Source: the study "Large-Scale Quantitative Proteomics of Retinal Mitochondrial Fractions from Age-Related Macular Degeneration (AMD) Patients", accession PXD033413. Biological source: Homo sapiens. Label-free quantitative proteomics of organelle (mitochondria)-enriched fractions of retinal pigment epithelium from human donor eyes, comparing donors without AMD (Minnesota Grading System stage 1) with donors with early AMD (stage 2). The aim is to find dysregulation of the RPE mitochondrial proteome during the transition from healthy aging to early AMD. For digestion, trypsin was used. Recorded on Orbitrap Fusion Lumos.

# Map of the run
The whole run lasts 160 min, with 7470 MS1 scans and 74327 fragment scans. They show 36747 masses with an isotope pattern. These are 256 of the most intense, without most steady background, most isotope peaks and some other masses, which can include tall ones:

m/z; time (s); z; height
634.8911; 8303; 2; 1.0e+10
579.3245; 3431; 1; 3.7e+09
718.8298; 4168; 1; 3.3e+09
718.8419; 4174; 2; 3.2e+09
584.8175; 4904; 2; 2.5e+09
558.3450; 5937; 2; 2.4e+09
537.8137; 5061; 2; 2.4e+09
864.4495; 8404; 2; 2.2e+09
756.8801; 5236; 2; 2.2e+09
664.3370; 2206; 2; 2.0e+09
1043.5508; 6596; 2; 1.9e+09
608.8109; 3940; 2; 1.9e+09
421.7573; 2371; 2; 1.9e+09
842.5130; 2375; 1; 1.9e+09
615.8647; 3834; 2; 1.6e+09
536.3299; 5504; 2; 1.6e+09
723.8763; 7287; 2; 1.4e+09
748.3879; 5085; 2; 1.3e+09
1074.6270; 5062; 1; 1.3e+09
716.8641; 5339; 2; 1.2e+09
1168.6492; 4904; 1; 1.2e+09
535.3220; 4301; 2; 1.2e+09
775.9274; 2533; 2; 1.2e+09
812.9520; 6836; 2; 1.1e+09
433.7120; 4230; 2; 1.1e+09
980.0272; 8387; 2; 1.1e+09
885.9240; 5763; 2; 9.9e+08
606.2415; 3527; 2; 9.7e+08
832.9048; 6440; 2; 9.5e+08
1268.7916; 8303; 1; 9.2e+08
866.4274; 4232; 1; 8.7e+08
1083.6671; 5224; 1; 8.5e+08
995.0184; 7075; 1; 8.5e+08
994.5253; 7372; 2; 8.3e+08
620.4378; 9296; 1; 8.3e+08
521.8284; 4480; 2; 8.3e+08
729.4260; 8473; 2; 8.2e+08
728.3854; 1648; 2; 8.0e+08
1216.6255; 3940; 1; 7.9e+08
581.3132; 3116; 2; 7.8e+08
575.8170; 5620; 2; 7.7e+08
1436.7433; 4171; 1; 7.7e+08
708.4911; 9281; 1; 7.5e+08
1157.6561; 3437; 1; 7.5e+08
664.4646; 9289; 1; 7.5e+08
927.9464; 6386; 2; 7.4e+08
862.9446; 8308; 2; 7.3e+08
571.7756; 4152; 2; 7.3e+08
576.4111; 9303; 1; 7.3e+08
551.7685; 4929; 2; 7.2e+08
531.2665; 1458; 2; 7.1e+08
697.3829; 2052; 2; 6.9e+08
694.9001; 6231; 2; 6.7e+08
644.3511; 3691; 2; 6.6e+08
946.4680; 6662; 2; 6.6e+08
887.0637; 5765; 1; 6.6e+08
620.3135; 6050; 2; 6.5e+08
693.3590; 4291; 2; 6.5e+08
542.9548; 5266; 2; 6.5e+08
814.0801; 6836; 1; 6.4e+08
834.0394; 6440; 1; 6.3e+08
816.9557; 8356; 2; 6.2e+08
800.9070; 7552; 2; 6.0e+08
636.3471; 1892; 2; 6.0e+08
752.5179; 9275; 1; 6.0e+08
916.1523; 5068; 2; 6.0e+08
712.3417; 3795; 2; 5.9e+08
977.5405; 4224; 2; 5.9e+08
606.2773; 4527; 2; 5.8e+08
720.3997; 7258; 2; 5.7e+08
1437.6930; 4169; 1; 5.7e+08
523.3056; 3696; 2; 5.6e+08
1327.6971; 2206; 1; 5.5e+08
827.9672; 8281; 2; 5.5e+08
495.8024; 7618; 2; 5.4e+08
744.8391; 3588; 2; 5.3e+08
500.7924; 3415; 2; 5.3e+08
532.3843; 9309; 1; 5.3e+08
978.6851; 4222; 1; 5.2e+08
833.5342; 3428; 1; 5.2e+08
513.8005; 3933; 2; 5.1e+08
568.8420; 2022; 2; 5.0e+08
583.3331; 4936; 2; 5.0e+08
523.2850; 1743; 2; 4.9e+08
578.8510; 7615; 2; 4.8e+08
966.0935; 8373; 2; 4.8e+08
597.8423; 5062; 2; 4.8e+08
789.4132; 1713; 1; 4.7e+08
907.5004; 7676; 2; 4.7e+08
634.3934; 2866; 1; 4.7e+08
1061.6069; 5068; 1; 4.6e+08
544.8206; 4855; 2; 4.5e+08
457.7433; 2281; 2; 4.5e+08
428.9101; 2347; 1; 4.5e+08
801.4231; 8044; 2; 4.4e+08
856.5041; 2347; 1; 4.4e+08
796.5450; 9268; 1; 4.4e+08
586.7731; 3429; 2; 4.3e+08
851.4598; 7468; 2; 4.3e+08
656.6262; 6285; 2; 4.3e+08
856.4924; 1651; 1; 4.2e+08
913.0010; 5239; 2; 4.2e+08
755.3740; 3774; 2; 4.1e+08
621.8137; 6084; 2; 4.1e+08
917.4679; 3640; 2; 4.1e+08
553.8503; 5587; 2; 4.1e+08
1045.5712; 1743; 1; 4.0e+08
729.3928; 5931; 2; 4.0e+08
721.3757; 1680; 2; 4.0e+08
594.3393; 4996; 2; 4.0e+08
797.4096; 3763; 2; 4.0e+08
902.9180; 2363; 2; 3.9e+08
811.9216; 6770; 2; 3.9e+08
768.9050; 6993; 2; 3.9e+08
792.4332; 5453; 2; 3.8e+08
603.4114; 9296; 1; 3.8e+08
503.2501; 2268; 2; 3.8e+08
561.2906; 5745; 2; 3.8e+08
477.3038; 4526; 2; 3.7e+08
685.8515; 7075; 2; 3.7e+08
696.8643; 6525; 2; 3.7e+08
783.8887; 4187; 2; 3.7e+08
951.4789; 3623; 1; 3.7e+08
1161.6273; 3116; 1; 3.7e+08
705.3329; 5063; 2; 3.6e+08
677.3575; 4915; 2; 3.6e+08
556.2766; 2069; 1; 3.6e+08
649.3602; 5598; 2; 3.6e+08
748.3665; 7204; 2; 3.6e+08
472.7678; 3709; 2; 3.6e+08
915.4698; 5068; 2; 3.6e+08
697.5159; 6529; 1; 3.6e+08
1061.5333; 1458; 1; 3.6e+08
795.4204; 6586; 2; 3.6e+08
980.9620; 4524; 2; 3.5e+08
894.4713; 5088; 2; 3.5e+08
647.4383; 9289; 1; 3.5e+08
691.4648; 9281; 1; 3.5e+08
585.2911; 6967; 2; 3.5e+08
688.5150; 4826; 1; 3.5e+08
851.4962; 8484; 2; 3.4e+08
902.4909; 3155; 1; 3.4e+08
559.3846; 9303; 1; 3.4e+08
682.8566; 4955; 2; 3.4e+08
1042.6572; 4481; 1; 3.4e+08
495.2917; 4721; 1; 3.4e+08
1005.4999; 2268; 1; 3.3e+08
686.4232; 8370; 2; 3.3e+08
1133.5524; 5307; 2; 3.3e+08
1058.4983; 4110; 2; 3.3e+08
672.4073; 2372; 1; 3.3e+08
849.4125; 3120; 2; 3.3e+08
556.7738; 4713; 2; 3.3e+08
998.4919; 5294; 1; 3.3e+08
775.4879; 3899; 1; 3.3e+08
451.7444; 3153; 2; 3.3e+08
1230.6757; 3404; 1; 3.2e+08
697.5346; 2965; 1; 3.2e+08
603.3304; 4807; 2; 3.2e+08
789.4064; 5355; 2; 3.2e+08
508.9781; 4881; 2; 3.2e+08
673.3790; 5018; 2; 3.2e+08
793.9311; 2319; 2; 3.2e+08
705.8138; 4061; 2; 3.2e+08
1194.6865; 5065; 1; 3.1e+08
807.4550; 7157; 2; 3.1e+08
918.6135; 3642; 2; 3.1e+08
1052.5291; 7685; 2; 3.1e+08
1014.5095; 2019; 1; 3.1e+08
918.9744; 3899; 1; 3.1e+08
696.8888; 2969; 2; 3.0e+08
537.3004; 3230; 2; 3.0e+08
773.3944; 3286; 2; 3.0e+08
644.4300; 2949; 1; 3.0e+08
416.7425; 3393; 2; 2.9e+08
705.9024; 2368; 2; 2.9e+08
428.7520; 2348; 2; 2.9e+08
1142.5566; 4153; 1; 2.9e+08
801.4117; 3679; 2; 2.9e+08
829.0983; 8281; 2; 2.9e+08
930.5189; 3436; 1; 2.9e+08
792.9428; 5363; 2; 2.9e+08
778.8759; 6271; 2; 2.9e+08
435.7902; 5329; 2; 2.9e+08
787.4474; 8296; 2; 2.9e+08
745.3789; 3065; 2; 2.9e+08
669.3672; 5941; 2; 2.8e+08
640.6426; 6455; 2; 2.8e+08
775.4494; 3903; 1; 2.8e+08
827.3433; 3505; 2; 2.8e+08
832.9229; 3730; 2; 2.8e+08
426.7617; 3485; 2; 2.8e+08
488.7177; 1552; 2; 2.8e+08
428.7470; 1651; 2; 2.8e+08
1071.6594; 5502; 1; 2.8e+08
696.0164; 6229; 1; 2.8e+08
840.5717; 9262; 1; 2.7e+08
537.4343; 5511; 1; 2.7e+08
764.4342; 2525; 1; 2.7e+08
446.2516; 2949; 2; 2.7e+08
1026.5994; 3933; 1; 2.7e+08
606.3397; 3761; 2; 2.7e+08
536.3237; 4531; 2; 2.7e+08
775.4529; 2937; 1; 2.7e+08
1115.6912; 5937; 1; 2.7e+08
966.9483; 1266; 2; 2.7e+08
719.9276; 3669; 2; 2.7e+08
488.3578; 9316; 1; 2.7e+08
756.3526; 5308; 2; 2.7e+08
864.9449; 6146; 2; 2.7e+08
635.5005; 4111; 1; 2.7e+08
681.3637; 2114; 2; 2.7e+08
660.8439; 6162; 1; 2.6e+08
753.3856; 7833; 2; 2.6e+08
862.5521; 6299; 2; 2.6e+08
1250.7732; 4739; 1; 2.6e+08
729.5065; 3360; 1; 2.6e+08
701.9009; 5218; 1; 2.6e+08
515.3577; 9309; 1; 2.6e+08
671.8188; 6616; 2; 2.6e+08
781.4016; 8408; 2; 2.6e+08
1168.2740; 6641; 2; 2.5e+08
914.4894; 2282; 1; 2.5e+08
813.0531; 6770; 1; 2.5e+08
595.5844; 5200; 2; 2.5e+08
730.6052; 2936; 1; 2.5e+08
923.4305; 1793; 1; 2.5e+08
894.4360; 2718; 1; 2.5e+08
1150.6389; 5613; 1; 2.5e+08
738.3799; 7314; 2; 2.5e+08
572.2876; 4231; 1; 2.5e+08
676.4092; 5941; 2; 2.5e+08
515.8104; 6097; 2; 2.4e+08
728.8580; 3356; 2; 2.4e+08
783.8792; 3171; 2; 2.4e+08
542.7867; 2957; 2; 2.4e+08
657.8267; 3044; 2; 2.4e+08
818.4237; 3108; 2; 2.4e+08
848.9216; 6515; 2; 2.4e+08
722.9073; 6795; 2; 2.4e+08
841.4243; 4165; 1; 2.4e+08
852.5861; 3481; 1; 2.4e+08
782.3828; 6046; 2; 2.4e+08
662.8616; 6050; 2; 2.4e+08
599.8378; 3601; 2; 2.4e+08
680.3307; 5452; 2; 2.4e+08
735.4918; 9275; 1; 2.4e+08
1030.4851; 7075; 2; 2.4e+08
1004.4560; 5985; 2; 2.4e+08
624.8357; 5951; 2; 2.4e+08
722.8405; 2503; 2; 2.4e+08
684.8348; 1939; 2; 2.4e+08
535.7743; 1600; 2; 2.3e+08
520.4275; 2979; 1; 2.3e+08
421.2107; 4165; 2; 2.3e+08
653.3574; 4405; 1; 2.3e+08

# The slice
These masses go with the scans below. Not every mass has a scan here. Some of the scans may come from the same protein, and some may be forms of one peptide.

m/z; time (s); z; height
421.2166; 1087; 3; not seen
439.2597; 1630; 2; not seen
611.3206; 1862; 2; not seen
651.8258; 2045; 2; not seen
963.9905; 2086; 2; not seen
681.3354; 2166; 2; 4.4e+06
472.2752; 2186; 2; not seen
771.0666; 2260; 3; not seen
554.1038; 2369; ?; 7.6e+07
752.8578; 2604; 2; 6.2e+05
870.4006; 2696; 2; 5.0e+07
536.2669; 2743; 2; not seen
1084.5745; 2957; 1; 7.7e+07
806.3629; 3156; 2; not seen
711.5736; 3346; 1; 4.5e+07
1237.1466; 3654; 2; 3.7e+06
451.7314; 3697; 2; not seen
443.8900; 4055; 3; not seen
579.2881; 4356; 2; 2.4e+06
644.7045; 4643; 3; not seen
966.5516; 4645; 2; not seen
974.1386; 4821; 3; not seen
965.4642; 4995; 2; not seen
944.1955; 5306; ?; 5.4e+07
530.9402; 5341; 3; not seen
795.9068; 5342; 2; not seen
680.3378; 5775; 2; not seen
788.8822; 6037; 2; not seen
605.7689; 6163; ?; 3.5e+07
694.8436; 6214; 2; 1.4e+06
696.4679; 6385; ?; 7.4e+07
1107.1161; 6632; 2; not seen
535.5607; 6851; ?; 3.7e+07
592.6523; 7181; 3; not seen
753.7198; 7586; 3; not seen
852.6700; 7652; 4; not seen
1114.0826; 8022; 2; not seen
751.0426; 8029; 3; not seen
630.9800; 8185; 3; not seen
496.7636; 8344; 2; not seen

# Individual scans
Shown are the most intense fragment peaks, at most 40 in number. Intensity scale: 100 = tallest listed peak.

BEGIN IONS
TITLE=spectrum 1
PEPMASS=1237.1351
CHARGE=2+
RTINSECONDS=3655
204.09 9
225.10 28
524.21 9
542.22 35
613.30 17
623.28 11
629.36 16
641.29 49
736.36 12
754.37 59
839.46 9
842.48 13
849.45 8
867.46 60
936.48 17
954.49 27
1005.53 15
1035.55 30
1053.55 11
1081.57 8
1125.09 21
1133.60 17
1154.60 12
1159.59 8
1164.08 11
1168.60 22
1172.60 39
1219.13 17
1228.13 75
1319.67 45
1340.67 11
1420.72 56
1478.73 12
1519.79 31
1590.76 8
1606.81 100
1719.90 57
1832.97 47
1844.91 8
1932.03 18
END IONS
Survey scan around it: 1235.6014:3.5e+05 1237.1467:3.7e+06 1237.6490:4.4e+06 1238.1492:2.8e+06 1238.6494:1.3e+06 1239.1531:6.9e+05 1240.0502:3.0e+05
Hits:
  HSSTEVLLSVTGEQYGRPISGQK - almost certain, 99%
Protein: Stromal cell-derived factor 2 (SDF2, Q99470)
Identified fragments:
225.10 → b2
524.21 → b5-H2O
542.22 → b5
613.30 → a6
623.28 → b6-H2O
629.36 → y6
641.29 → b6
736.36 → b7-H2O
754.37 → b7
839.46 → a8
842.48 → y8
849.45 → b8-H2O
867.46 → b8
936.48 → b9-H2O
954.49 → b9
1005.53 → y9
1035.55 → b10-H2O
1053.55 → b10
1081.57 → y20++
1125.09 → y21++
1133.60 → y10
1154.60 → b11
1159.59 → y22-H2O++
1164.08 → b22++
1168.60 → y22++
1228.13 → precursor-H2O++
1319.67 → y12
1340.67 → b13
1420.72 → y13
1519.79 → y14
1606.81 → y15
1719.90 → y16
1832.97 → y17
1844.91 → b17
1932.03 → y18

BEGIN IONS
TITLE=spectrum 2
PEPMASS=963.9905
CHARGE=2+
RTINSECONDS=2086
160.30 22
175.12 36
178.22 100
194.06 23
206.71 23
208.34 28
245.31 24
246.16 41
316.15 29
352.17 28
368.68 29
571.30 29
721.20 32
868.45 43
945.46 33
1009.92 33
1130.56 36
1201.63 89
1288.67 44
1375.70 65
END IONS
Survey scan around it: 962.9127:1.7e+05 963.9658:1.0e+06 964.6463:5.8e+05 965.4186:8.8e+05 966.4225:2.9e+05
Hits:
  DSLVHSSPHVALSHVDAR - highly likely, 90%
Protein: Prostaglandin F2 receptor negative regulator (PTGFRN, Q9P2B2)
Identified fragments:
175.12 → y1
246.16 → y2
316.15 → b3
868.45 → y8
1130.56 → b11
1201.63 → y11
1288.67 → y12
1375.70 → y13

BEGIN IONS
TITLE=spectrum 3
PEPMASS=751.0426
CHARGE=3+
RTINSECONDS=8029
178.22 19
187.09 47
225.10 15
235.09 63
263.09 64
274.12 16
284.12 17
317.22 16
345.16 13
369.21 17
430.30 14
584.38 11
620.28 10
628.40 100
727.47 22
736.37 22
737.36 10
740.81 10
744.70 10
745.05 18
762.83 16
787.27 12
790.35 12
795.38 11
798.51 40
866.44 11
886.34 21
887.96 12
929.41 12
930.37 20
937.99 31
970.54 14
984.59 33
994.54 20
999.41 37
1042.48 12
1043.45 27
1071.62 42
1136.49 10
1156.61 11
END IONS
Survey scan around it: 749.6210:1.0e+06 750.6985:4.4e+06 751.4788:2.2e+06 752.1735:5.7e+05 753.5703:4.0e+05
Hits:
  MMITSQDVLHSWAVPTLGLK with an aluminium ion in place of three protons (+23.958 Da) (unlocalised) - highly likely, 90%
Protein: Cytochrome c oxidase subunit 2 (MT-CO2, P00403)
Identified fragments:
225.10 → int. HS
235.09 → a2
263.09 → b2
274.12 → int. SW
317.22 → y3
345.16 → int. SWA
369.21 → int. AVPT
430.30 → y4
628.40 → y6
727.47 → y7
745.05 → precursor-H2O+++
762.83 → b13++
798.51 → y8
887.96 → y16++
930.37 → b8
984.59 → y9
1043.45 → b9
1071.62 → y10

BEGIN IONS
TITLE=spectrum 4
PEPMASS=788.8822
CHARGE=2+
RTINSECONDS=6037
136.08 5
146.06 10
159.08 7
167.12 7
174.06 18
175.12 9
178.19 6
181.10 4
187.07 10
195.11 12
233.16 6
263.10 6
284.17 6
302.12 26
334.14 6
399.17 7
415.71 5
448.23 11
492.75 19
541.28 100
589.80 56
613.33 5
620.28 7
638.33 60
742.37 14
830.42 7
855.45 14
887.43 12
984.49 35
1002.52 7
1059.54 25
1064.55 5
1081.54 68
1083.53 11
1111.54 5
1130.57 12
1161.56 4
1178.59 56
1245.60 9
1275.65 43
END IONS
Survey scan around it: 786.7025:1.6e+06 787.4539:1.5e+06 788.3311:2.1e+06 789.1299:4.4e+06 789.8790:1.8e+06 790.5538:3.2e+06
Hits:
  (+42.01)-MQPPPPGPLGDC(+57.02)LR - almost certain, 99%
Protein: Transmembrane protein 120A (TMEM120A, Q9BXJ8)
Identified fragments:
146.06 → a1
167.12 → int. PP-CO
174.06 → b1
175.12 → y1
195.11 → int. PP
302.12 → b2
399.17 → b3
415.71 → y7++
448.23 → y3
492.75 → y9++
541.28 → y10++
589.80 → y11++
620.28 → y5
638.33 → y12++
830.42 → y7
887.43 → y8
984.49 → y9
1081.54 → y10
1161.56 → y11-NH3
1178.59 → y11
1275.65 → y12
Probably mixed in: GEFDAGFIEDLTHK (2+, m/z 789.87): b2 187.07, y2 284.17, b3 334.14, y5 613.33, y6 742.37, y7 855.45, y8 1002.52, y9 1059.54, y10 1130.57, y11 1245.60

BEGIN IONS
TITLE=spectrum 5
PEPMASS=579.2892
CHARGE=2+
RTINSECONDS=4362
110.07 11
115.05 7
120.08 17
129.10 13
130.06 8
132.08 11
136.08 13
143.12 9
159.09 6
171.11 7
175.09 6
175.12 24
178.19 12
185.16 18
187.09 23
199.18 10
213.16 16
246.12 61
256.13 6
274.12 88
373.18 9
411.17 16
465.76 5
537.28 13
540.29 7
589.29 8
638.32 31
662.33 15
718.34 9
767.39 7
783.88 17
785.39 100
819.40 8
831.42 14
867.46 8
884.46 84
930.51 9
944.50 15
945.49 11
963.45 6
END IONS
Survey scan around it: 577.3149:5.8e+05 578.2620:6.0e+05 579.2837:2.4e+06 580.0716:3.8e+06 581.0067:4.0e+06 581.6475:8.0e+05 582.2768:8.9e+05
Hits:
  SWVFTYAQR - almost certain, 99%
Protein: SPRY domain-containing protein 4 (SPRYD4, Q8WW59)
Identified fragments:
120.08 → imm F
136.08 → imm Y
159.09 → imm W
175.12 → y1
246.12 → a2
274.12 → b2
373.18 → b3
537.28 → y4
638.32 → y5
785.39 → y6
884.46 → y7

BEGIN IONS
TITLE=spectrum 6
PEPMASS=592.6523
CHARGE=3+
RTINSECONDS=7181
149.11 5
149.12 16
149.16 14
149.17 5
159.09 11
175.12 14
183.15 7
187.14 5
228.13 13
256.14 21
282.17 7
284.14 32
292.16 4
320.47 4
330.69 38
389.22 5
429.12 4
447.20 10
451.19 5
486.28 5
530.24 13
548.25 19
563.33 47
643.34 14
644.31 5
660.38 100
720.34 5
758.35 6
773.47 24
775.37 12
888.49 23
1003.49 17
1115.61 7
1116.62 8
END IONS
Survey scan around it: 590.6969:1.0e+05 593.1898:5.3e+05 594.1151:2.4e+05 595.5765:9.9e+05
Hits:
  PWYTINLDLPPYKR - almost certain, 99%
Protein: Acid ceramidase (ASAH1, Q13510)
Identified fragments:
159.09 → imm W
175.12 → y1
228.13 → int. IN
256.14 → a2
282.17 → y4++
284.14 → b2
292.16 → int. YK
330.69 → y5++
389.22 → int. PYK
447.20 → b3
451.19 → int. WYT
530.24 → b4-H2O
548.25 → b4
563.33 → y4
660.38 → y5
758.35 → b6-NH3
773.47 → y6
775.37 → b6
888.49 → y7
1003.49 → b8
1115.61 → y9
1116.62 → y9 isotope

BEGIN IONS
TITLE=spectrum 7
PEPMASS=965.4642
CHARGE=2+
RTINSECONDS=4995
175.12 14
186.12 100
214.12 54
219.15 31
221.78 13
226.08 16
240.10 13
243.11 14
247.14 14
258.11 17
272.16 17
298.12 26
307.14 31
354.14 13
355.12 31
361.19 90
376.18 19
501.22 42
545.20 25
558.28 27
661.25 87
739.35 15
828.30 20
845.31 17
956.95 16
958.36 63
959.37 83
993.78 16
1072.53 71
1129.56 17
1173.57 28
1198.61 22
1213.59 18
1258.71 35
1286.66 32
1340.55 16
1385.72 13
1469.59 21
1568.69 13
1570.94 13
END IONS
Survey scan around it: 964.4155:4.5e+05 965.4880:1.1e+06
Hits: no peptide assigned

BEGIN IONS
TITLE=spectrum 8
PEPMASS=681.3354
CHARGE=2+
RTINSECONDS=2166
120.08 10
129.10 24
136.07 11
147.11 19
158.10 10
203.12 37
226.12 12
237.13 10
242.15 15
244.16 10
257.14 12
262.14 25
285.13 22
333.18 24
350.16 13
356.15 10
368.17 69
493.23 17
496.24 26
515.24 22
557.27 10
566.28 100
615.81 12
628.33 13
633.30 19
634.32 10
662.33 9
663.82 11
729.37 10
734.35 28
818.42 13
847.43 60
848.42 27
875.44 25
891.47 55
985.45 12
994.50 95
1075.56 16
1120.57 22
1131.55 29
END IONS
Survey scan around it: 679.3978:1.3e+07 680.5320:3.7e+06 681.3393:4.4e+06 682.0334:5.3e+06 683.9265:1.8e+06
Hits:
  MVHFLTHYADK - almost certain, 99%
Protein: PAT complex subunit CCDC47 (CCDC47, Q96A33)
Identified fragments:
120.08 → imm F
129.10 → y1-H2O
136.07 → imm Y
147.11 → y1
203.12 → a2
237.13 → int. VH
257.14 → int. HF-CO
262.14 → y2
285.13 → int. HF
333.18 → y3
350.16 → b3-H2O
368.17 → b3
496.24 → y4
515.24 → b4
557.27 → y9-H2O++
566.28 → y9++
615.81 → y10++
628.33 → b5
633.30 → y5
729.37 → b6
734.35 → y6
847.43 → y7
848.42 → b7-H2O
994.50 → y8
1131.55 → y9

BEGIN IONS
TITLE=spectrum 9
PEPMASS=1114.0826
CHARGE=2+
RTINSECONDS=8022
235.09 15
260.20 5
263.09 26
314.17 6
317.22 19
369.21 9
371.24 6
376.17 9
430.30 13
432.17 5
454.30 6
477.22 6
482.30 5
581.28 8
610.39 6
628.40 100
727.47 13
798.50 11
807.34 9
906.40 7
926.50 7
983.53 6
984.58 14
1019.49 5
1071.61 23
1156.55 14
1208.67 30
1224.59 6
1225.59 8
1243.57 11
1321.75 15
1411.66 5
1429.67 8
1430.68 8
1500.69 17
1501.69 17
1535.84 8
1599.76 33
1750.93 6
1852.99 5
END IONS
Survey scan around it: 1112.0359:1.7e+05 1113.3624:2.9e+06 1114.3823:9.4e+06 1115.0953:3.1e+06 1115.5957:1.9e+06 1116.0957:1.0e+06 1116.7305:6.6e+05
Against scan 3, the neutral mass is about 23.96 Da lighter. Shared peaks include scan 3's b2, y3, y4, y6, y7, y8, y9 and y10. Moved by the same mass: scan 3's b8 to 906.40, b9 to 1019.49.
Hits:
  MMITSQDVLHSWAVPTLGLK - almost certain, 99%
Protein: Cytochrome c oxidase subunit 2 (MT-CO2, P00403)
Identified fragments:
235.09 → a2
260.20 → y2
263.09 → b2
317.22 → y3
369.21 → int. AVPT
376.17 → b3
430.30 → y4
432.17 → int. TSQD
477.22 → b4
482.30 → int. PTLGL
610.39 → y6-H2O
628.40 → y6
727.47 → y7
798.50 → y8
807.34 → b7
906.40 → b8
926.50 → y17++
984.58 → y9
1019.49 → b9
1071.61 → y10
1156.55 → b10
1208.67 → y11
1243.57 → b11
1321.75 → y12
1411.66 → b12-H2O
1429.67 → b12
1430.68 → b12 isotope
1500.69 → b13
1501.69 → b13 isotope
1535.84 → y14
1599.76 → b14
1750.93 → y16

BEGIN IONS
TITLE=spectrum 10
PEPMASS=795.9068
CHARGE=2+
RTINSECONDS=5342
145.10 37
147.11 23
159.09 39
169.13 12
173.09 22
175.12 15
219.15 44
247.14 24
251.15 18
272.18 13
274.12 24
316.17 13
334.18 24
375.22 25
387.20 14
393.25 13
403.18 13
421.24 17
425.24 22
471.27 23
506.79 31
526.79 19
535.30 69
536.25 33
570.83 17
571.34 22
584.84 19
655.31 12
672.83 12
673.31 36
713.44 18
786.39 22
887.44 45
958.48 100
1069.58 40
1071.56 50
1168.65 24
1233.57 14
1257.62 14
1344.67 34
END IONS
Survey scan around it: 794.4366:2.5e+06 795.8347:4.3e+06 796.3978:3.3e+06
Hits:
  VFSWLATLHGSNMK - almost certain, 99%
Protein: Cytochrome c oxidase subunit 1 (MT-CO1, P00395)
Identified fragments:
145.10 → int. AT-CO
147.11 → y1
159.09 → imm W
173.09 → int. AT
219.15 → a2
247.14 → b2
251.15 → int. LH
274.12 → int. SW
316.17 → b3-H2O
334.18 → b3
387.20 → int. SWL
536.25 → y5
655.31 → y6-H2O
672.83 → y12++
673.31 → y6
786.39 → y7
887.44 → y8
958.48 → y9
1071.56 → y10
1257.62 → y11
1344.67 → y12

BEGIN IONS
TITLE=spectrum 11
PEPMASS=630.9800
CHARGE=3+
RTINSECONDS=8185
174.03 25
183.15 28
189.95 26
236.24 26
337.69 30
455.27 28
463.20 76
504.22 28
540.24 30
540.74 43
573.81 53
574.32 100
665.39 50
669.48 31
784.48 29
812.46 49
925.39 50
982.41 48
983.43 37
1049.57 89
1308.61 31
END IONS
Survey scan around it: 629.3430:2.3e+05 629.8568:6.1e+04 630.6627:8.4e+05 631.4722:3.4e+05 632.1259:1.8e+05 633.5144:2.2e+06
Hits:
  LPGLLGNFPGPFEEEM(+15.99)K - highly likely, 90%
Protein: Acid ceramidase (ASAH1, Q13510)
Identified fragments:
183.15 → a2
463.20 → y7++
540.24 → y9++
665.39 → b7
812.46 → b8
925.39 → y7
982.41 → y8

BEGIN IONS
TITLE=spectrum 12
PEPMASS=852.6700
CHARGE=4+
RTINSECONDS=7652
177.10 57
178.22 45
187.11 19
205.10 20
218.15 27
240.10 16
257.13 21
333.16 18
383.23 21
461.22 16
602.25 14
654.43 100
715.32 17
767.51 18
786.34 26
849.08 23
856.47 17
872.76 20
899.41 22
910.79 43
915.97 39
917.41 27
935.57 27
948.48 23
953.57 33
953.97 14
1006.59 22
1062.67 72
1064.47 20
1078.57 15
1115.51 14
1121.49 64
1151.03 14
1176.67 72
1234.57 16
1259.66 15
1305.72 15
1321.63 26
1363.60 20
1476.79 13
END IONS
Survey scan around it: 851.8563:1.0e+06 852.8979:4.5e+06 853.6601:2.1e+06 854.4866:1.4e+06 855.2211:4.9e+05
Hits: no confident match

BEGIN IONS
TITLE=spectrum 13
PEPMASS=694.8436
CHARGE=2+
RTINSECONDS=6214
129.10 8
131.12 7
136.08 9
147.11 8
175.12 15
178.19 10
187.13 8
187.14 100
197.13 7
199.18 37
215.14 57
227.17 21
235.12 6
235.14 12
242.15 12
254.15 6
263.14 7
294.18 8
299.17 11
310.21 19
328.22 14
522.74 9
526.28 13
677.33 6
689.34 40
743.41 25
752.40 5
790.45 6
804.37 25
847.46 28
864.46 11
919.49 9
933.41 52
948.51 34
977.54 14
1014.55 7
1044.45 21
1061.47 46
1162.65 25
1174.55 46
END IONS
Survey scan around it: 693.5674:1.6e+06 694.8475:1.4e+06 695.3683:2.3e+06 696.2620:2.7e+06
Hits:
  TLLQEDYGFFR - almost certain, 99%
Protein: Solute carrier family 12 member 9 (SLC12A9, Q9BXP2)
Identified fragments:
136.08 → imm Y
175.12 → y1
187.14 → a2
197.13 → b2-H2O
199.18 → int. LL-CO
215.14 → b2
227.17 → int. LL
242.15 → int. LQ
310.21 → b3-H2O
328.22 → b3
526.28 → y4
689.34 → y5
804.37 → y6
933.41 → y7
1044.45 → y8-NH3
1061.47 → y8
1174.55 → y9

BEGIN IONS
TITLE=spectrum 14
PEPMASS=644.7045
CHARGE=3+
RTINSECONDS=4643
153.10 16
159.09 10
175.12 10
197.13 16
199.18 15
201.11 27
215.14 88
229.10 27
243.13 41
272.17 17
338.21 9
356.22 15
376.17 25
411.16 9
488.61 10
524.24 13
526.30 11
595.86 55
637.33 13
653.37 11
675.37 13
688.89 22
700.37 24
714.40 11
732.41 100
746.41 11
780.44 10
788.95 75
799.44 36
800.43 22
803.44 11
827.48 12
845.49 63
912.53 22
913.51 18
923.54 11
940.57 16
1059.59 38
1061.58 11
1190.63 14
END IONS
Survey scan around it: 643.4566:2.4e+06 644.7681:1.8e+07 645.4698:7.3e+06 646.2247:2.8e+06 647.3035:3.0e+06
Hits:
  EILLSADHIIIATGGRPR - almost certain, 99%
Protein: Thioredoxin reductase 2, mitochondrial (TXNRD2, Q9NNW7)
Identified fragments:
175.12 → y1
215.14 → a2
243.13 → b2
272.17 → y2
338.21 → b3-H2O
356.22 → b3
411.16 → int. SADH
526.30 → y15+++
595.86 → y11++
653.37 → y12++
688.89 → y13++
714.40 → y7
732.41 → y14++
780.44 → y15-NH3++
788.95 → y15++
827.48 → y8
845.49 → y16++
923.54 → y9-NH3
940.57 → y9

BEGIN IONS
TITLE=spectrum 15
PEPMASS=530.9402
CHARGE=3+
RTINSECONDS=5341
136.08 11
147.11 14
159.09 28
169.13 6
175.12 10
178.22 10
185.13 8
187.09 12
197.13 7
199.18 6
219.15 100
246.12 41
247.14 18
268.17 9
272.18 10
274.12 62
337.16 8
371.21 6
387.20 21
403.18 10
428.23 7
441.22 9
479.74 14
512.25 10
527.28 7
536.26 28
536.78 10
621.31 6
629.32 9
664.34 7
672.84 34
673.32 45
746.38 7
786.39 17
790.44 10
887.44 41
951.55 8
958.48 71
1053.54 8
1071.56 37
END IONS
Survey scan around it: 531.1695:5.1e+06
Same neutral mass as scan 10, in a different charge state and at about the same time. The peaks in common include scan 10's y1, y5, y6, y7, y8, y9, y10 and y12++.
Hits:
  VFSWLATLHGSNMK - almost certain, 99%
Protein: Cytochrome c oxidase subunit 1 (MT-CO1, P00395)
Identified fragments:
147.11 → y1
159.09 → imm W
185.13 → int. LA
219.15 → a2
246.12 → int. SW-CO
247.14 → b2
274.12 → int. SW
337.16 → y6++
371.21 → int. WLA
387.20 → int. SWL
479.74 → y9++
527.28 → y10-H2O++
536.26 → y5
629.32 → y11++
664.34 → y12-NH3++
672.84 → y12++
673.32 → y6
746.38 → y13++
786.39 → y7
887.44 → y8
958.48 → y9
1053.54 → y10-H2O
1071.56 → y10

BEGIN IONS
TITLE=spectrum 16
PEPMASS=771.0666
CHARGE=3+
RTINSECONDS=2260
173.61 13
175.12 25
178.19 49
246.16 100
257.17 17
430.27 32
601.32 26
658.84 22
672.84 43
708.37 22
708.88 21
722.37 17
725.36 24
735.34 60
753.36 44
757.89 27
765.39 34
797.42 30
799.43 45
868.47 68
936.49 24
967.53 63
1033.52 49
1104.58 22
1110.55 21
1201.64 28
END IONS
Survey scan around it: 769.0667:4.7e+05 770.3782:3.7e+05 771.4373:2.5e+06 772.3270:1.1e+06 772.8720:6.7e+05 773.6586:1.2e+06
Relative to scan 2, this peptide measures about 384.21 Da heavier. The peaks in common include that scan's y1, y2, y8 and y11.
Hits:
  LDRDSLVHSSPHVALSHVDAR - highly likely, 90%
Protein: Prostaglandin F2 receptor negative regulator (PTGFRN, Q9P2B2)
Identified fragments:
175.12 → y1
246.16 → y2
601.32 → y11++
672.84 → b12++
722.37 → b13++
757.89 → b14++
765.39 → precursor-NH3+++
797.42 → y7
799.43 → b7
868.47 → y8
936.49 → b8
967.53 → y9
1033.52 → b19++
1104.58 → y10
1110.55 → b10
1201.64 → y11

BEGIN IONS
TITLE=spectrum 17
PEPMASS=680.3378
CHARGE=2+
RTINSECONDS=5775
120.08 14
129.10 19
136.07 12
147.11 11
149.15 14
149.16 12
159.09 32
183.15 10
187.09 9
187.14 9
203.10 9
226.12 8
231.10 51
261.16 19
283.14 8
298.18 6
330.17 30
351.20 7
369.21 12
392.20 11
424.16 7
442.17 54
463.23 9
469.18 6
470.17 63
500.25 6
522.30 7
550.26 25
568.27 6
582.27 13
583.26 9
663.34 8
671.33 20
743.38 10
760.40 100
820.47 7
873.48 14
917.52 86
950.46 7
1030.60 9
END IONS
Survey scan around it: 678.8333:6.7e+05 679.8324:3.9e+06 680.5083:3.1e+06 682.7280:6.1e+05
Hits:
  QN(+0.98)GWLPISAMNK - almost certain, 98%
Protein: NADH dehydrogenase [ubiquinone] flavoprotein 2, mitochondrial (NDUFV2, P19404)
Identified fragments:
129.10 → y1-H2O
147.11 → y1
159.09 → imm W
261.16 → y2
298.18 → int. PIS
369.21 → int. PISA
392.20 → y3
463.23 → y4
469.18 → b4-H2O
470.17 → b4-NH3
500.25 → int. PISAM
550.26 → y5
582.27 → b5-H2O
583.26 → b5-NH3
663.34 → y6
671.33 → precursor-H2O++
743.38 → y7-NH3
760.40 → y7
873.48 → y8
950.46 → b9-H2O

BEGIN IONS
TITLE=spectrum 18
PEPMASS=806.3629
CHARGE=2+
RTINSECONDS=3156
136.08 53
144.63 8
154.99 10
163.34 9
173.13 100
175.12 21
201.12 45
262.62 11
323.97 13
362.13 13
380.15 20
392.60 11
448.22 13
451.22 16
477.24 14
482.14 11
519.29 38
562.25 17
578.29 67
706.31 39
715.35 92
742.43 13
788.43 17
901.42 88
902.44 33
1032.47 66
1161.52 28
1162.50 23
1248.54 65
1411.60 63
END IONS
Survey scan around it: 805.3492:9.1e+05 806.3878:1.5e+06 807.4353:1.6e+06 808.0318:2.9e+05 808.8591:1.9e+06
Hits:
  SIYSEMWHTQSSR - almost certain, 99%
Protein: Iron-sulfur clusters transporter ABCB7, mitochondrial (ABCB7, O75027)
Identified fragments:
136.08 → imm Y
173.13 → a2
175.12 → y1
201.12 → b2
451.22 → b4
477.24 → y4
562.25 → b5-H2O
578.29 → y5
706.31 → y11++
715.35 → y6
901.42 → y7
1032.47 → y8
1161.52 → y9
1248.54 → y10
1411.60 → y11

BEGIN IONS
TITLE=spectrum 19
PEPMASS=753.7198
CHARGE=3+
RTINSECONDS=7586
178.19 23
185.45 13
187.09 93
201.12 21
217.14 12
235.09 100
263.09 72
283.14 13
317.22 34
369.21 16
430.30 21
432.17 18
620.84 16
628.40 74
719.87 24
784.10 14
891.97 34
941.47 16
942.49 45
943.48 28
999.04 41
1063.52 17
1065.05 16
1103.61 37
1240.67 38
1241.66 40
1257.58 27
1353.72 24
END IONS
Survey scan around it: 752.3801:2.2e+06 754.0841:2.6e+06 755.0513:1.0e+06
Hits:
  MMITSQDVLHSW(+31.99)AVPTLGLK - less likely, 35%
  other - more likely than not, 65%
Protein: Cytochrome c oxidase subunit 2 (MT-CO2, P00403), if the peptide is right
Identified fragments:
235.09 → a2
263.09 → b2
317.22 → y3
369.21 → int. AVPT
430.30 → y4
432.17 → int. TSQD
620.84 → y11++
628.40 → y6
891.97 → y16++
942.49 → y17++
999.04 → y18++
1103.61 → y10
1240.67 → y11

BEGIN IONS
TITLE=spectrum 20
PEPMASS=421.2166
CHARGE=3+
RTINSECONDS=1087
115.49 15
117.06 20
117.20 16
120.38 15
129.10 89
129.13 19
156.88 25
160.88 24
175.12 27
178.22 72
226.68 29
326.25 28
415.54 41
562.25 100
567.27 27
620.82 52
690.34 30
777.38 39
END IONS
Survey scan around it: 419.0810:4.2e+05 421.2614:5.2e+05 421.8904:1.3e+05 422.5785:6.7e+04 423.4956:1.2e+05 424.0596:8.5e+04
Hits:
  KENISKEEER - almost certain, 99%
Protein: Iron-sulfur clusters transporter ABCB7, mitochondrial (ABCB7, O75027)
Identified fragments:
175.12 → y1
415.54 → precursor-NH3+++
562.25 → y4
567.27 → y9++
690.34 → y5
777.38 → y6

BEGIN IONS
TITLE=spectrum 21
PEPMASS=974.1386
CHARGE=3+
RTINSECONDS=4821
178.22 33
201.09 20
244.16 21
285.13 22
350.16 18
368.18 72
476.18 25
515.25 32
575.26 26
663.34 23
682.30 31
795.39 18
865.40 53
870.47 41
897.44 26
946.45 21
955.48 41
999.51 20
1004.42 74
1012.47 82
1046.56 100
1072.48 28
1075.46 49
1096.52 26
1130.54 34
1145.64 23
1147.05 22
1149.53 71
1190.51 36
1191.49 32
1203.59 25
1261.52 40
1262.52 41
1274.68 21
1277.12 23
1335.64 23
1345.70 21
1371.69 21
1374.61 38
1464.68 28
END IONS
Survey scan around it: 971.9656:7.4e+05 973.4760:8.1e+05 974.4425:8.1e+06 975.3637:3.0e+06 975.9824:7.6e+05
Hits:
  MVHFLTHYADKIESVHFSDQFSGPK - almost certain, 99%
Protein: PAT complex subunit CCDC47 (CCDC47, Q96A33)
Identified fragments:
244.16 → y2
285.13 → int. HF
350.16 → b3-H2O
368.18 → b3
515.25 → b4
575.26 → y10++
663.34 → y6
865.40 → y8
897.44 → y23+++
946.45 → y17++
1012.47 → y9
1096.52 → y19++
1147.05 → y20++
1149.53 → y10
1203.59 → y21++
1277.12 → y22++
1335.64 → y12
1464.68 → y13
Probably mixed in: VC(+57.02)SEVLQMEPDNVNALK (2+, m/z 973.47): b4 476.18, y8 870.47, y9 999.51, y10 1130.54, y12 1371.69

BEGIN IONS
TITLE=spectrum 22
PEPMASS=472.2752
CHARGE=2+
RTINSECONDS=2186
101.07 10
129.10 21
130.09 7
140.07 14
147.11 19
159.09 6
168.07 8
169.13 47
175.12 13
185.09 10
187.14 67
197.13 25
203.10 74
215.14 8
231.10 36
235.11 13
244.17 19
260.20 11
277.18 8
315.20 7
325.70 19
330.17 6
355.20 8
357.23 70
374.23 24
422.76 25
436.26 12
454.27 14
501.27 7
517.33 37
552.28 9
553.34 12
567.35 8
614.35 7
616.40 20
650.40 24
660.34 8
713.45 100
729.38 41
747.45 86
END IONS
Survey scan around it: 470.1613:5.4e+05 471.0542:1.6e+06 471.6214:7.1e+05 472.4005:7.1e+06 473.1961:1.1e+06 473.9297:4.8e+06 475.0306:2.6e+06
Hits:
  TEPVGTVLK - almost certain, 99%
Protein: Prostaglandin reductase 3 (PTGR3, Q8N4Q0)
Identified fragments:
129.10 → y1-H2O
130.09 → y1-NH3
147.11 → y1
203.10 → a2
231.10 → b2
260.20 → y2
355.20 → int. PVGT
357.23 → y7++
454.27 → int. PVGTV
517.33 → y5
567.35 → int. PVGTVL
616.40 → y6
713.45 → y7

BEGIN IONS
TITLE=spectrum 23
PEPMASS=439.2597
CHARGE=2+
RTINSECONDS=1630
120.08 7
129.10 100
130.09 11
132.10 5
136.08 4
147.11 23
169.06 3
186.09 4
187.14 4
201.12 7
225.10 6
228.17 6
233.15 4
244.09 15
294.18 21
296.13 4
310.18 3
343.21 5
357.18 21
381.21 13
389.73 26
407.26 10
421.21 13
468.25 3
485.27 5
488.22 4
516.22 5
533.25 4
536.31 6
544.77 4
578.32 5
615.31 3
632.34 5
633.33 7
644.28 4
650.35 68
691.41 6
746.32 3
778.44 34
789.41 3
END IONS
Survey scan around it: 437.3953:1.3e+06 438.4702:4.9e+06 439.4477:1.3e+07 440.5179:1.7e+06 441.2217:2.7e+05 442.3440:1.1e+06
Hits:
  VKNELFK - almost certain, 99%
Protein: Hydroxyacyl-coenzyme A dehydrogenase, mitochondrial (HADH, Q16836)
Identified fragments:
120.08 → imm F
129.10 → y1-H2O
130.09 → y1-NH3
147.11 → y1
228.17 → b2
244.09 → int. NE
294.18 → y2
357.18 → int. NEL
381.21 → y6-NH3++
389.73 → y6++
407.26 → y3
485.27 → int. KNEL
536.31 → y4
632.34 → y5-H2O
633.33 → y5-NH3
650.35 → y5
778.44 → y6

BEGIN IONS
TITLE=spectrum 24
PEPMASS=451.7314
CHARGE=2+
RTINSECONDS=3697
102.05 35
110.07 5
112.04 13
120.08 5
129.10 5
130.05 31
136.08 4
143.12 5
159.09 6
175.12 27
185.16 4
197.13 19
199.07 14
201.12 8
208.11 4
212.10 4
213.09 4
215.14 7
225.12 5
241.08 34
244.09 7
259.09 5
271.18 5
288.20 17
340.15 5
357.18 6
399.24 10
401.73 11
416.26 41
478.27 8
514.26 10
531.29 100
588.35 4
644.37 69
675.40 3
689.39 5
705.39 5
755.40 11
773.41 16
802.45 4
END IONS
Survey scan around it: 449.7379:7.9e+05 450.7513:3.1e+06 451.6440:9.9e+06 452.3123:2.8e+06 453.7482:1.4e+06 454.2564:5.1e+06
Hits:
  EEIDQLR - highly likely, 90%
Protein: TRIO and F-actin-binding protein (TRIOBP, Q9H2D6)
Identified fragments:
102.05 → a1
175.12 → y1
241.08 → b2-H2O
244.09 → int. DQ
259.09 → b2
271.18 → y2-NH3
288.20 → y2
357.18 → int. IDQ
399.24 → y3-NH3
416.26 → y3
514.26 → y4-NH3
531.29 → y4
644.37 → y5
755.40 → y6-H2O
773.41 → y6

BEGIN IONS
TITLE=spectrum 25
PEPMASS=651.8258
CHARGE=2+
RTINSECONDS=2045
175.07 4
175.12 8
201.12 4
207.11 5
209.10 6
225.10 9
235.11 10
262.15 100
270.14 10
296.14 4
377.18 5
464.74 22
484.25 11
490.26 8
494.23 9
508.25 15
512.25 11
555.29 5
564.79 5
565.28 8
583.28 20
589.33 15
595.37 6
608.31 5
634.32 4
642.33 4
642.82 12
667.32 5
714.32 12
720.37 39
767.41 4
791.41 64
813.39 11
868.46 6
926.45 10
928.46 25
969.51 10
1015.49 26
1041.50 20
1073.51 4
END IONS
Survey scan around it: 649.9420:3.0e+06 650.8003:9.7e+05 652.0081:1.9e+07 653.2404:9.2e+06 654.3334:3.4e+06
Hits:
  SSLSHAMVIDSR - almost certain, 99%
Protein: Sorting and assembly machinery component 50 homolog (SAMM50, Q9Y512)
Identified fragments:
175.07 → b2
175.12 → y1
201.12 → int. SL
209.10 → int. HA
225.10 → int. SH
262.15 → y2
270.14 → b3-H2O
296.14 → int. SHA
377.18 → y3
464.74 → y8++
484.25 → a5
490.26 → y4
494.23 → b5-H2O
508.25 → y9++
512.25 → b5
555.29 → a6
564.79 → y10++
583.28 → b6
589.33 → y5
608.31 → y11++
642.82 → precursor-H2O++
714.32 → b7
720.37 → y6
791.41 → y7
813.39 → b8
928.46 → y8
1015.49 → y9
1041.50 → b10

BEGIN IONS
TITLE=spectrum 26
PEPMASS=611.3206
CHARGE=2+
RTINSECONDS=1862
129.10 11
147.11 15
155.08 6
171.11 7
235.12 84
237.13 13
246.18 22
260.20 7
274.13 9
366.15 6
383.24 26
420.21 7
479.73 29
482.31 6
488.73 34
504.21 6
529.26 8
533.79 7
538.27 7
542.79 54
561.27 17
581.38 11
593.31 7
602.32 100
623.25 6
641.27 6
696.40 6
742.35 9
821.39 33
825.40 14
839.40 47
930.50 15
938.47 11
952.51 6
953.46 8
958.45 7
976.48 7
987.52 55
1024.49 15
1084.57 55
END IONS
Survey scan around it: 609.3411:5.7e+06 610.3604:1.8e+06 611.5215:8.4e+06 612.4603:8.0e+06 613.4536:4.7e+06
Hits:
  HPGSFDVVHVK - almost certain, 99%
Protein: Small ribosomal subunit protein eS4, X isoform (RPS4X, P62701) (or a close relative)
Identified fragments:
129.10 → y1-H2O
147.11 → y1
155.08 → int. PG
235.12 → b2
237.13 → int. VH
246.18 → y2
274.13 → b3-H2O
383.24 → y3
420.21 → b8++
479.73 → b9-H2O++
482.31 → y4
488.73 → b9++
504.21 → int. PGSFD
529.26 → b10-H2O++
533.79 → y10-H2O++
538.27 → b10++
542.79 → y10++
581.38 → y5
602.32 → precursor-H2O++
623.25 → b6-H2O
641.27 → b6
696.40 → y6
821.39 → b8-H2O
839.40 → b8
930.50 → y8
958.45 → b9-H2O
987.52 → y9
1084.57 → y10

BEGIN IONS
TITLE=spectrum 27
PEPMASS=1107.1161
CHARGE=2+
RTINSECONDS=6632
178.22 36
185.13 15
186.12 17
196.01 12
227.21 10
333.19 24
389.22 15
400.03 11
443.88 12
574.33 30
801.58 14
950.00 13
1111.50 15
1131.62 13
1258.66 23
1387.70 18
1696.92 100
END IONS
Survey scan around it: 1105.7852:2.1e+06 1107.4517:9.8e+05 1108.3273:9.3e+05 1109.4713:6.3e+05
Hits:
  LAFGKPLVEQGTVLADIAQSR - highly likely, 90%
Protein: Acyl-CoA dehydrogenase family member 10 (ACAD10, Q6JQN1)
Identified fragments:
185.13 → b2
186.12 → int. GK
333.19 → int. FGK
389.22 → b4
574.33 → y5
1258.66 → y12
1387.70 → y13
1696.92 → y16

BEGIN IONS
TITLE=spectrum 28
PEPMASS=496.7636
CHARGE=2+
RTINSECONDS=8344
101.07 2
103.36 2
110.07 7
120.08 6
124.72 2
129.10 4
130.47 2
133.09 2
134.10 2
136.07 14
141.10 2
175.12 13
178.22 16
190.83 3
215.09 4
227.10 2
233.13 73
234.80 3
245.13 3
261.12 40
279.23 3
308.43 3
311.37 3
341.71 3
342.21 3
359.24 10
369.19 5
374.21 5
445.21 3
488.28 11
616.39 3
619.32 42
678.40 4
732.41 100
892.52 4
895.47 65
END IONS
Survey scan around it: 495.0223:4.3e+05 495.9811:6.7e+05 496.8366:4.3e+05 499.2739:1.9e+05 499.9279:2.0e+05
Hits:
  PYLMEAIR - almost certain, 99%
Protein: Hydroxyacyl-coenzyme A dehydrogenase, mitochondrial (HADH, Q16836)
Identified fragments:
136.07 → imm Y
175.12 → y1
233.13 → a2
245.13 → int. LM
261.12 → b2
342.21 → y3-NH3
359.24 → y3
374.21 → b3
445.21 → int. LMEA
488.28 → y4
619.32 → y5
732.41 → y6
895.47 → y7

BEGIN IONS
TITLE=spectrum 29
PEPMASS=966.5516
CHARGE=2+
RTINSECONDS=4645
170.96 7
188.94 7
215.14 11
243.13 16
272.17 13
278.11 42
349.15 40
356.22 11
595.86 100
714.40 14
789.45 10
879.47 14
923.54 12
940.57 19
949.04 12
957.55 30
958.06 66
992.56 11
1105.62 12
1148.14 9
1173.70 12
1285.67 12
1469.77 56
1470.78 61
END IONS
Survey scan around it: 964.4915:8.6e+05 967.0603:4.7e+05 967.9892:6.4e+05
The same neutral mass as scan 14, at another charge and at about the same time. Shared peaks include that scan's b2, b3, y2, y7, y9 and y11++.
Hits:
  EILLSADHIIIATGGRPR - highly likely, 90%
Protein: Thioredoxin reductase 2, mitochondrial (TXNRD2, Q9NNW7)
Identified fragments:
215.14 → a2
243.13 → b2
272.17 → y2
356.22 → b3
595.86 → y11++
714.40 → y7
879.47 → b8
923.54 → y9-NH3
940.57 → y9
957.55 → precursor-H2O++
958.06 → precursor-NH3++
992.56 → b9
1105.62 → b10
1173.70 → y11-NH3

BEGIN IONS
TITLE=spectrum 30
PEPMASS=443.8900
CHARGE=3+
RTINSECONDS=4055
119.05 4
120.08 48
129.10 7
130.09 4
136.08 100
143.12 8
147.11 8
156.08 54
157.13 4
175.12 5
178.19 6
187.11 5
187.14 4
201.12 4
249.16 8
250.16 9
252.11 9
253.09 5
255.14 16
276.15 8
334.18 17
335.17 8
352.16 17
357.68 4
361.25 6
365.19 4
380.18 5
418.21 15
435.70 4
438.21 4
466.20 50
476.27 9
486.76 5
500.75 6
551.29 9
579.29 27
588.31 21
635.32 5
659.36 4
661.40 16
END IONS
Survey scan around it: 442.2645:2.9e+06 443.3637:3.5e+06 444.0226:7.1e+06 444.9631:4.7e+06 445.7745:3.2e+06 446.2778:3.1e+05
Hits:
  DVHNIYGLYVH - almost certain, 99%
Protein: Neutral alpha-glucosidase AB (GANAB, Q14697)
Identified fragments:
136.08 → imm Y
156.08 → y1
187.11 → a2
252.11 → int. HN
255.14 → y2
334.18 → int. IYG
352.16 → b3
365.19 → int. HNI
418.21 → y3
438.21 → a4
466.20 → b4
551.29 → a5
579.29 → b5
588.31 → y5

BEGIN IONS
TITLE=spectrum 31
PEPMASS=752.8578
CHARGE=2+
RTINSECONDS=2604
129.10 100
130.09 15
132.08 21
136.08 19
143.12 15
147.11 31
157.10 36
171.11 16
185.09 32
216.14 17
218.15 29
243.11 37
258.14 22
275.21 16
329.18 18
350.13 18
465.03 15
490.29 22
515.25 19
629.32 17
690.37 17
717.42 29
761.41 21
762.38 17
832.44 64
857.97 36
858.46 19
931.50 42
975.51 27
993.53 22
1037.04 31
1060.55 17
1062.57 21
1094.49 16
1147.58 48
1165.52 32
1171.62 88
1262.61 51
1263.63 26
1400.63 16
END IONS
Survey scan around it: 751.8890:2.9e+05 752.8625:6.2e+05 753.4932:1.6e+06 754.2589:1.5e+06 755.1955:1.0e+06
Hits:
  NQDSEVDGGITLEK - almost certain, 99%
Protein: Two pore channel protein 1 (TPCN1, Q9ULQ1)
Identified fragments:
129.10 → y1-H2O
130.09 → y1-NH3
147.11 → y1
243.11 → b2
258.14 → y2-H2O
329.18 → int. GGIT
490.29 → y4
717.42 → y7
832.44 → y8
931.50 → y9
1060.55 → y10
1147.58 → y11
1262.61 → y12

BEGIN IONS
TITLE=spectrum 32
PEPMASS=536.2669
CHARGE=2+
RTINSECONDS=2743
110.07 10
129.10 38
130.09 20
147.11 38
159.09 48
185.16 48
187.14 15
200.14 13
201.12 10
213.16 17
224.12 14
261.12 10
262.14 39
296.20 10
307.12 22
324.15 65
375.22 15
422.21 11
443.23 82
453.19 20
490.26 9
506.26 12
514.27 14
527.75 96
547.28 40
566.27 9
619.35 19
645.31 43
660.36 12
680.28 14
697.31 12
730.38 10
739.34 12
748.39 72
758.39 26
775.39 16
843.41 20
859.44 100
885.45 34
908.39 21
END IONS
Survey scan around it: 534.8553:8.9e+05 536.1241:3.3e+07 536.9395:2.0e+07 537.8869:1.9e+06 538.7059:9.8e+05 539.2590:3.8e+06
Hits:
  WHELMLDK - almost certain, 99%
Protein: Acid ceramidase (ASAH1, Q13510)
Identified fragments:
110.07 → imm H
129.10 → y1-H2O
130.09 → y1-NH3
147.11 → y1
159.09 → imm W
262.14 → y2
324.15 → b2
375.22 → y3
443.23 → y7++
453.19 → b3
506.26 → y4
527.75 → precursor-NH3++
566.27 → b4
619.35 → y5
697.31 → b5
730.38 → y6-H2O
748.39 → y6
885.45 → y7
Probably mixed in: TKPYIQVDIGGGQTK (3+, m/z 535.62): y5 490.26, y6 547.28, y7 660.36, y8 775.39

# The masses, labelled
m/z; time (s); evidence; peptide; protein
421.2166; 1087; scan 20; KENISKEEER; ABCB7
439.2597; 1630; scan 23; VKNELFK; HADH
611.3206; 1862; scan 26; HPGSFDVVHVK; RPS4X (or a close relative)
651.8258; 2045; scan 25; SSLSHAMVIDSR; SAMM50
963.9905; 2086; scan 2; DSLVHSSPHVALSHVDAR; PTGFRN
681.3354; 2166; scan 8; MVHFLTHYADK; CCDC47
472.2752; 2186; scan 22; TEPVGTVLK; PTGR3
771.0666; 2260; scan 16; LDRDSLVHSSPHVALSHVDAR; PTGFRN
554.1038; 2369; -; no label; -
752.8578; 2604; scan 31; NQDSEVDGGITLEK; TPCN1
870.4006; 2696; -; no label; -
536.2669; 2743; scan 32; WHELMLDK; ASAH1
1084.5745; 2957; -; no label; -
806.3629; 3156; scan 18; SIYSEMWHTQSSR; ABCB7
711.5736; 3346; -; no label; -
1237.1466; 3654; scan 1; HSSTEVLLSVTGEQYGRPISGQK; SDF2
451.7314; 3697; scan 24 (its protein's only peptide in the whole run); EEIDQLR; TRIOBP (rests on one peptide)
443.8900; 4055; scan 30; DVHNIYGLYVH; GANAB
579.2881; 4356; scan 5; SWVFTYAQR; SPRYD4
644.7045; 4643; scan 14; EILLSADHIIIATGGRPR; TXNRD2
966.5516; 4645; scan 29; EILLSADHIIIATGGRPR; TXNRD2
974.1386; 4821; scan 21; MVHFLTHYADKIESVHFSDQFSGPK; CCDC47
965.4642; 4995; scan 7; no label; -
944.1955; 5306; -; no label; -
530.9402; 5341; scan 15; VFSWLATLHGSNMK; MT-CO1
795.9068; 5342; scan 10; VFSWLATLHGSNMK; MT-CO1
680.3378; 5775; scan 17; QN(+0.98)GWLPISAMNK; NDUFV2
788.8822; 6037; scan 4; (+42.01)-MQPPPPGPLGDC(+57.02)LR; TMEM120A
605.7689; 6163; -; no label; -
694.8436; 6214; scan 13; TLLQEDYGFFR; SLC12A9
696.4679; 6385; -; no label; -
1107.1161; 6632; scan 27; LAFGKPLVEQGTVLADIAQSR; ACAD10
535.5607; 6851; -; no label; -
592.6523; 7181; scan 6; PWYTINLDLPPYKR; ASAH1
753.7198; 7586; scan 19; MMITSQDVLHSW(+31.99)AVPTLGLK (only a guess); MT-CO2, if the peptide is right
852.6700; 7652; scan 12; no label; -
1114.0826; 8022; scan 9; MMITSQDVLHSWAVPTLGLK; MT-CO2
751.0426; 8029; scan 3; MMITSQDVLHSWAVPTLGLK + an aluminium ion in place of three protons (+23.958 Da) (site open); MT-CO2
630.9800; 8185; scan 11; LPGLLGNFPGPFEEEM(+15.99)K; ASAH1
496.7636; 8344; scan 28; PYLMEAIR; HADH

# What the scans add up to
- Scans 2 and 16: 2 peptides of Prostaglandin F2 receptor negative regulator (PTGFRN, Q9P2B2). These scans cover residues 334-354 of its 879 residues.
- Scans 6, 11 and 32: 3 peptides of Acid ceramidase (ASAH1, Q13510). These scans cover residues 48-69 and 101-117 of its 395 residues.
- Scans 8 and 21: 2 peptides of PAT complex subunit CCDC47 (CCDC47, Q96A33). These scans cover residues 317-341 of its 483 residues.
- Scans 18 and 20: 2 peptides of Iron-sulfur clusters transporter ABCB7, mitochondrial (ABCB7, O75027). These scans cover residues 699-711 and 724-733 of its 752 residues.
- Scans 23 and 28: 2 peptides of Hydroxyacyl-coenzyme A dehydrogenase, mitochondrial (HADH, Q16836). These scans cover residues 126-132 and 225-232 of its 314 residues.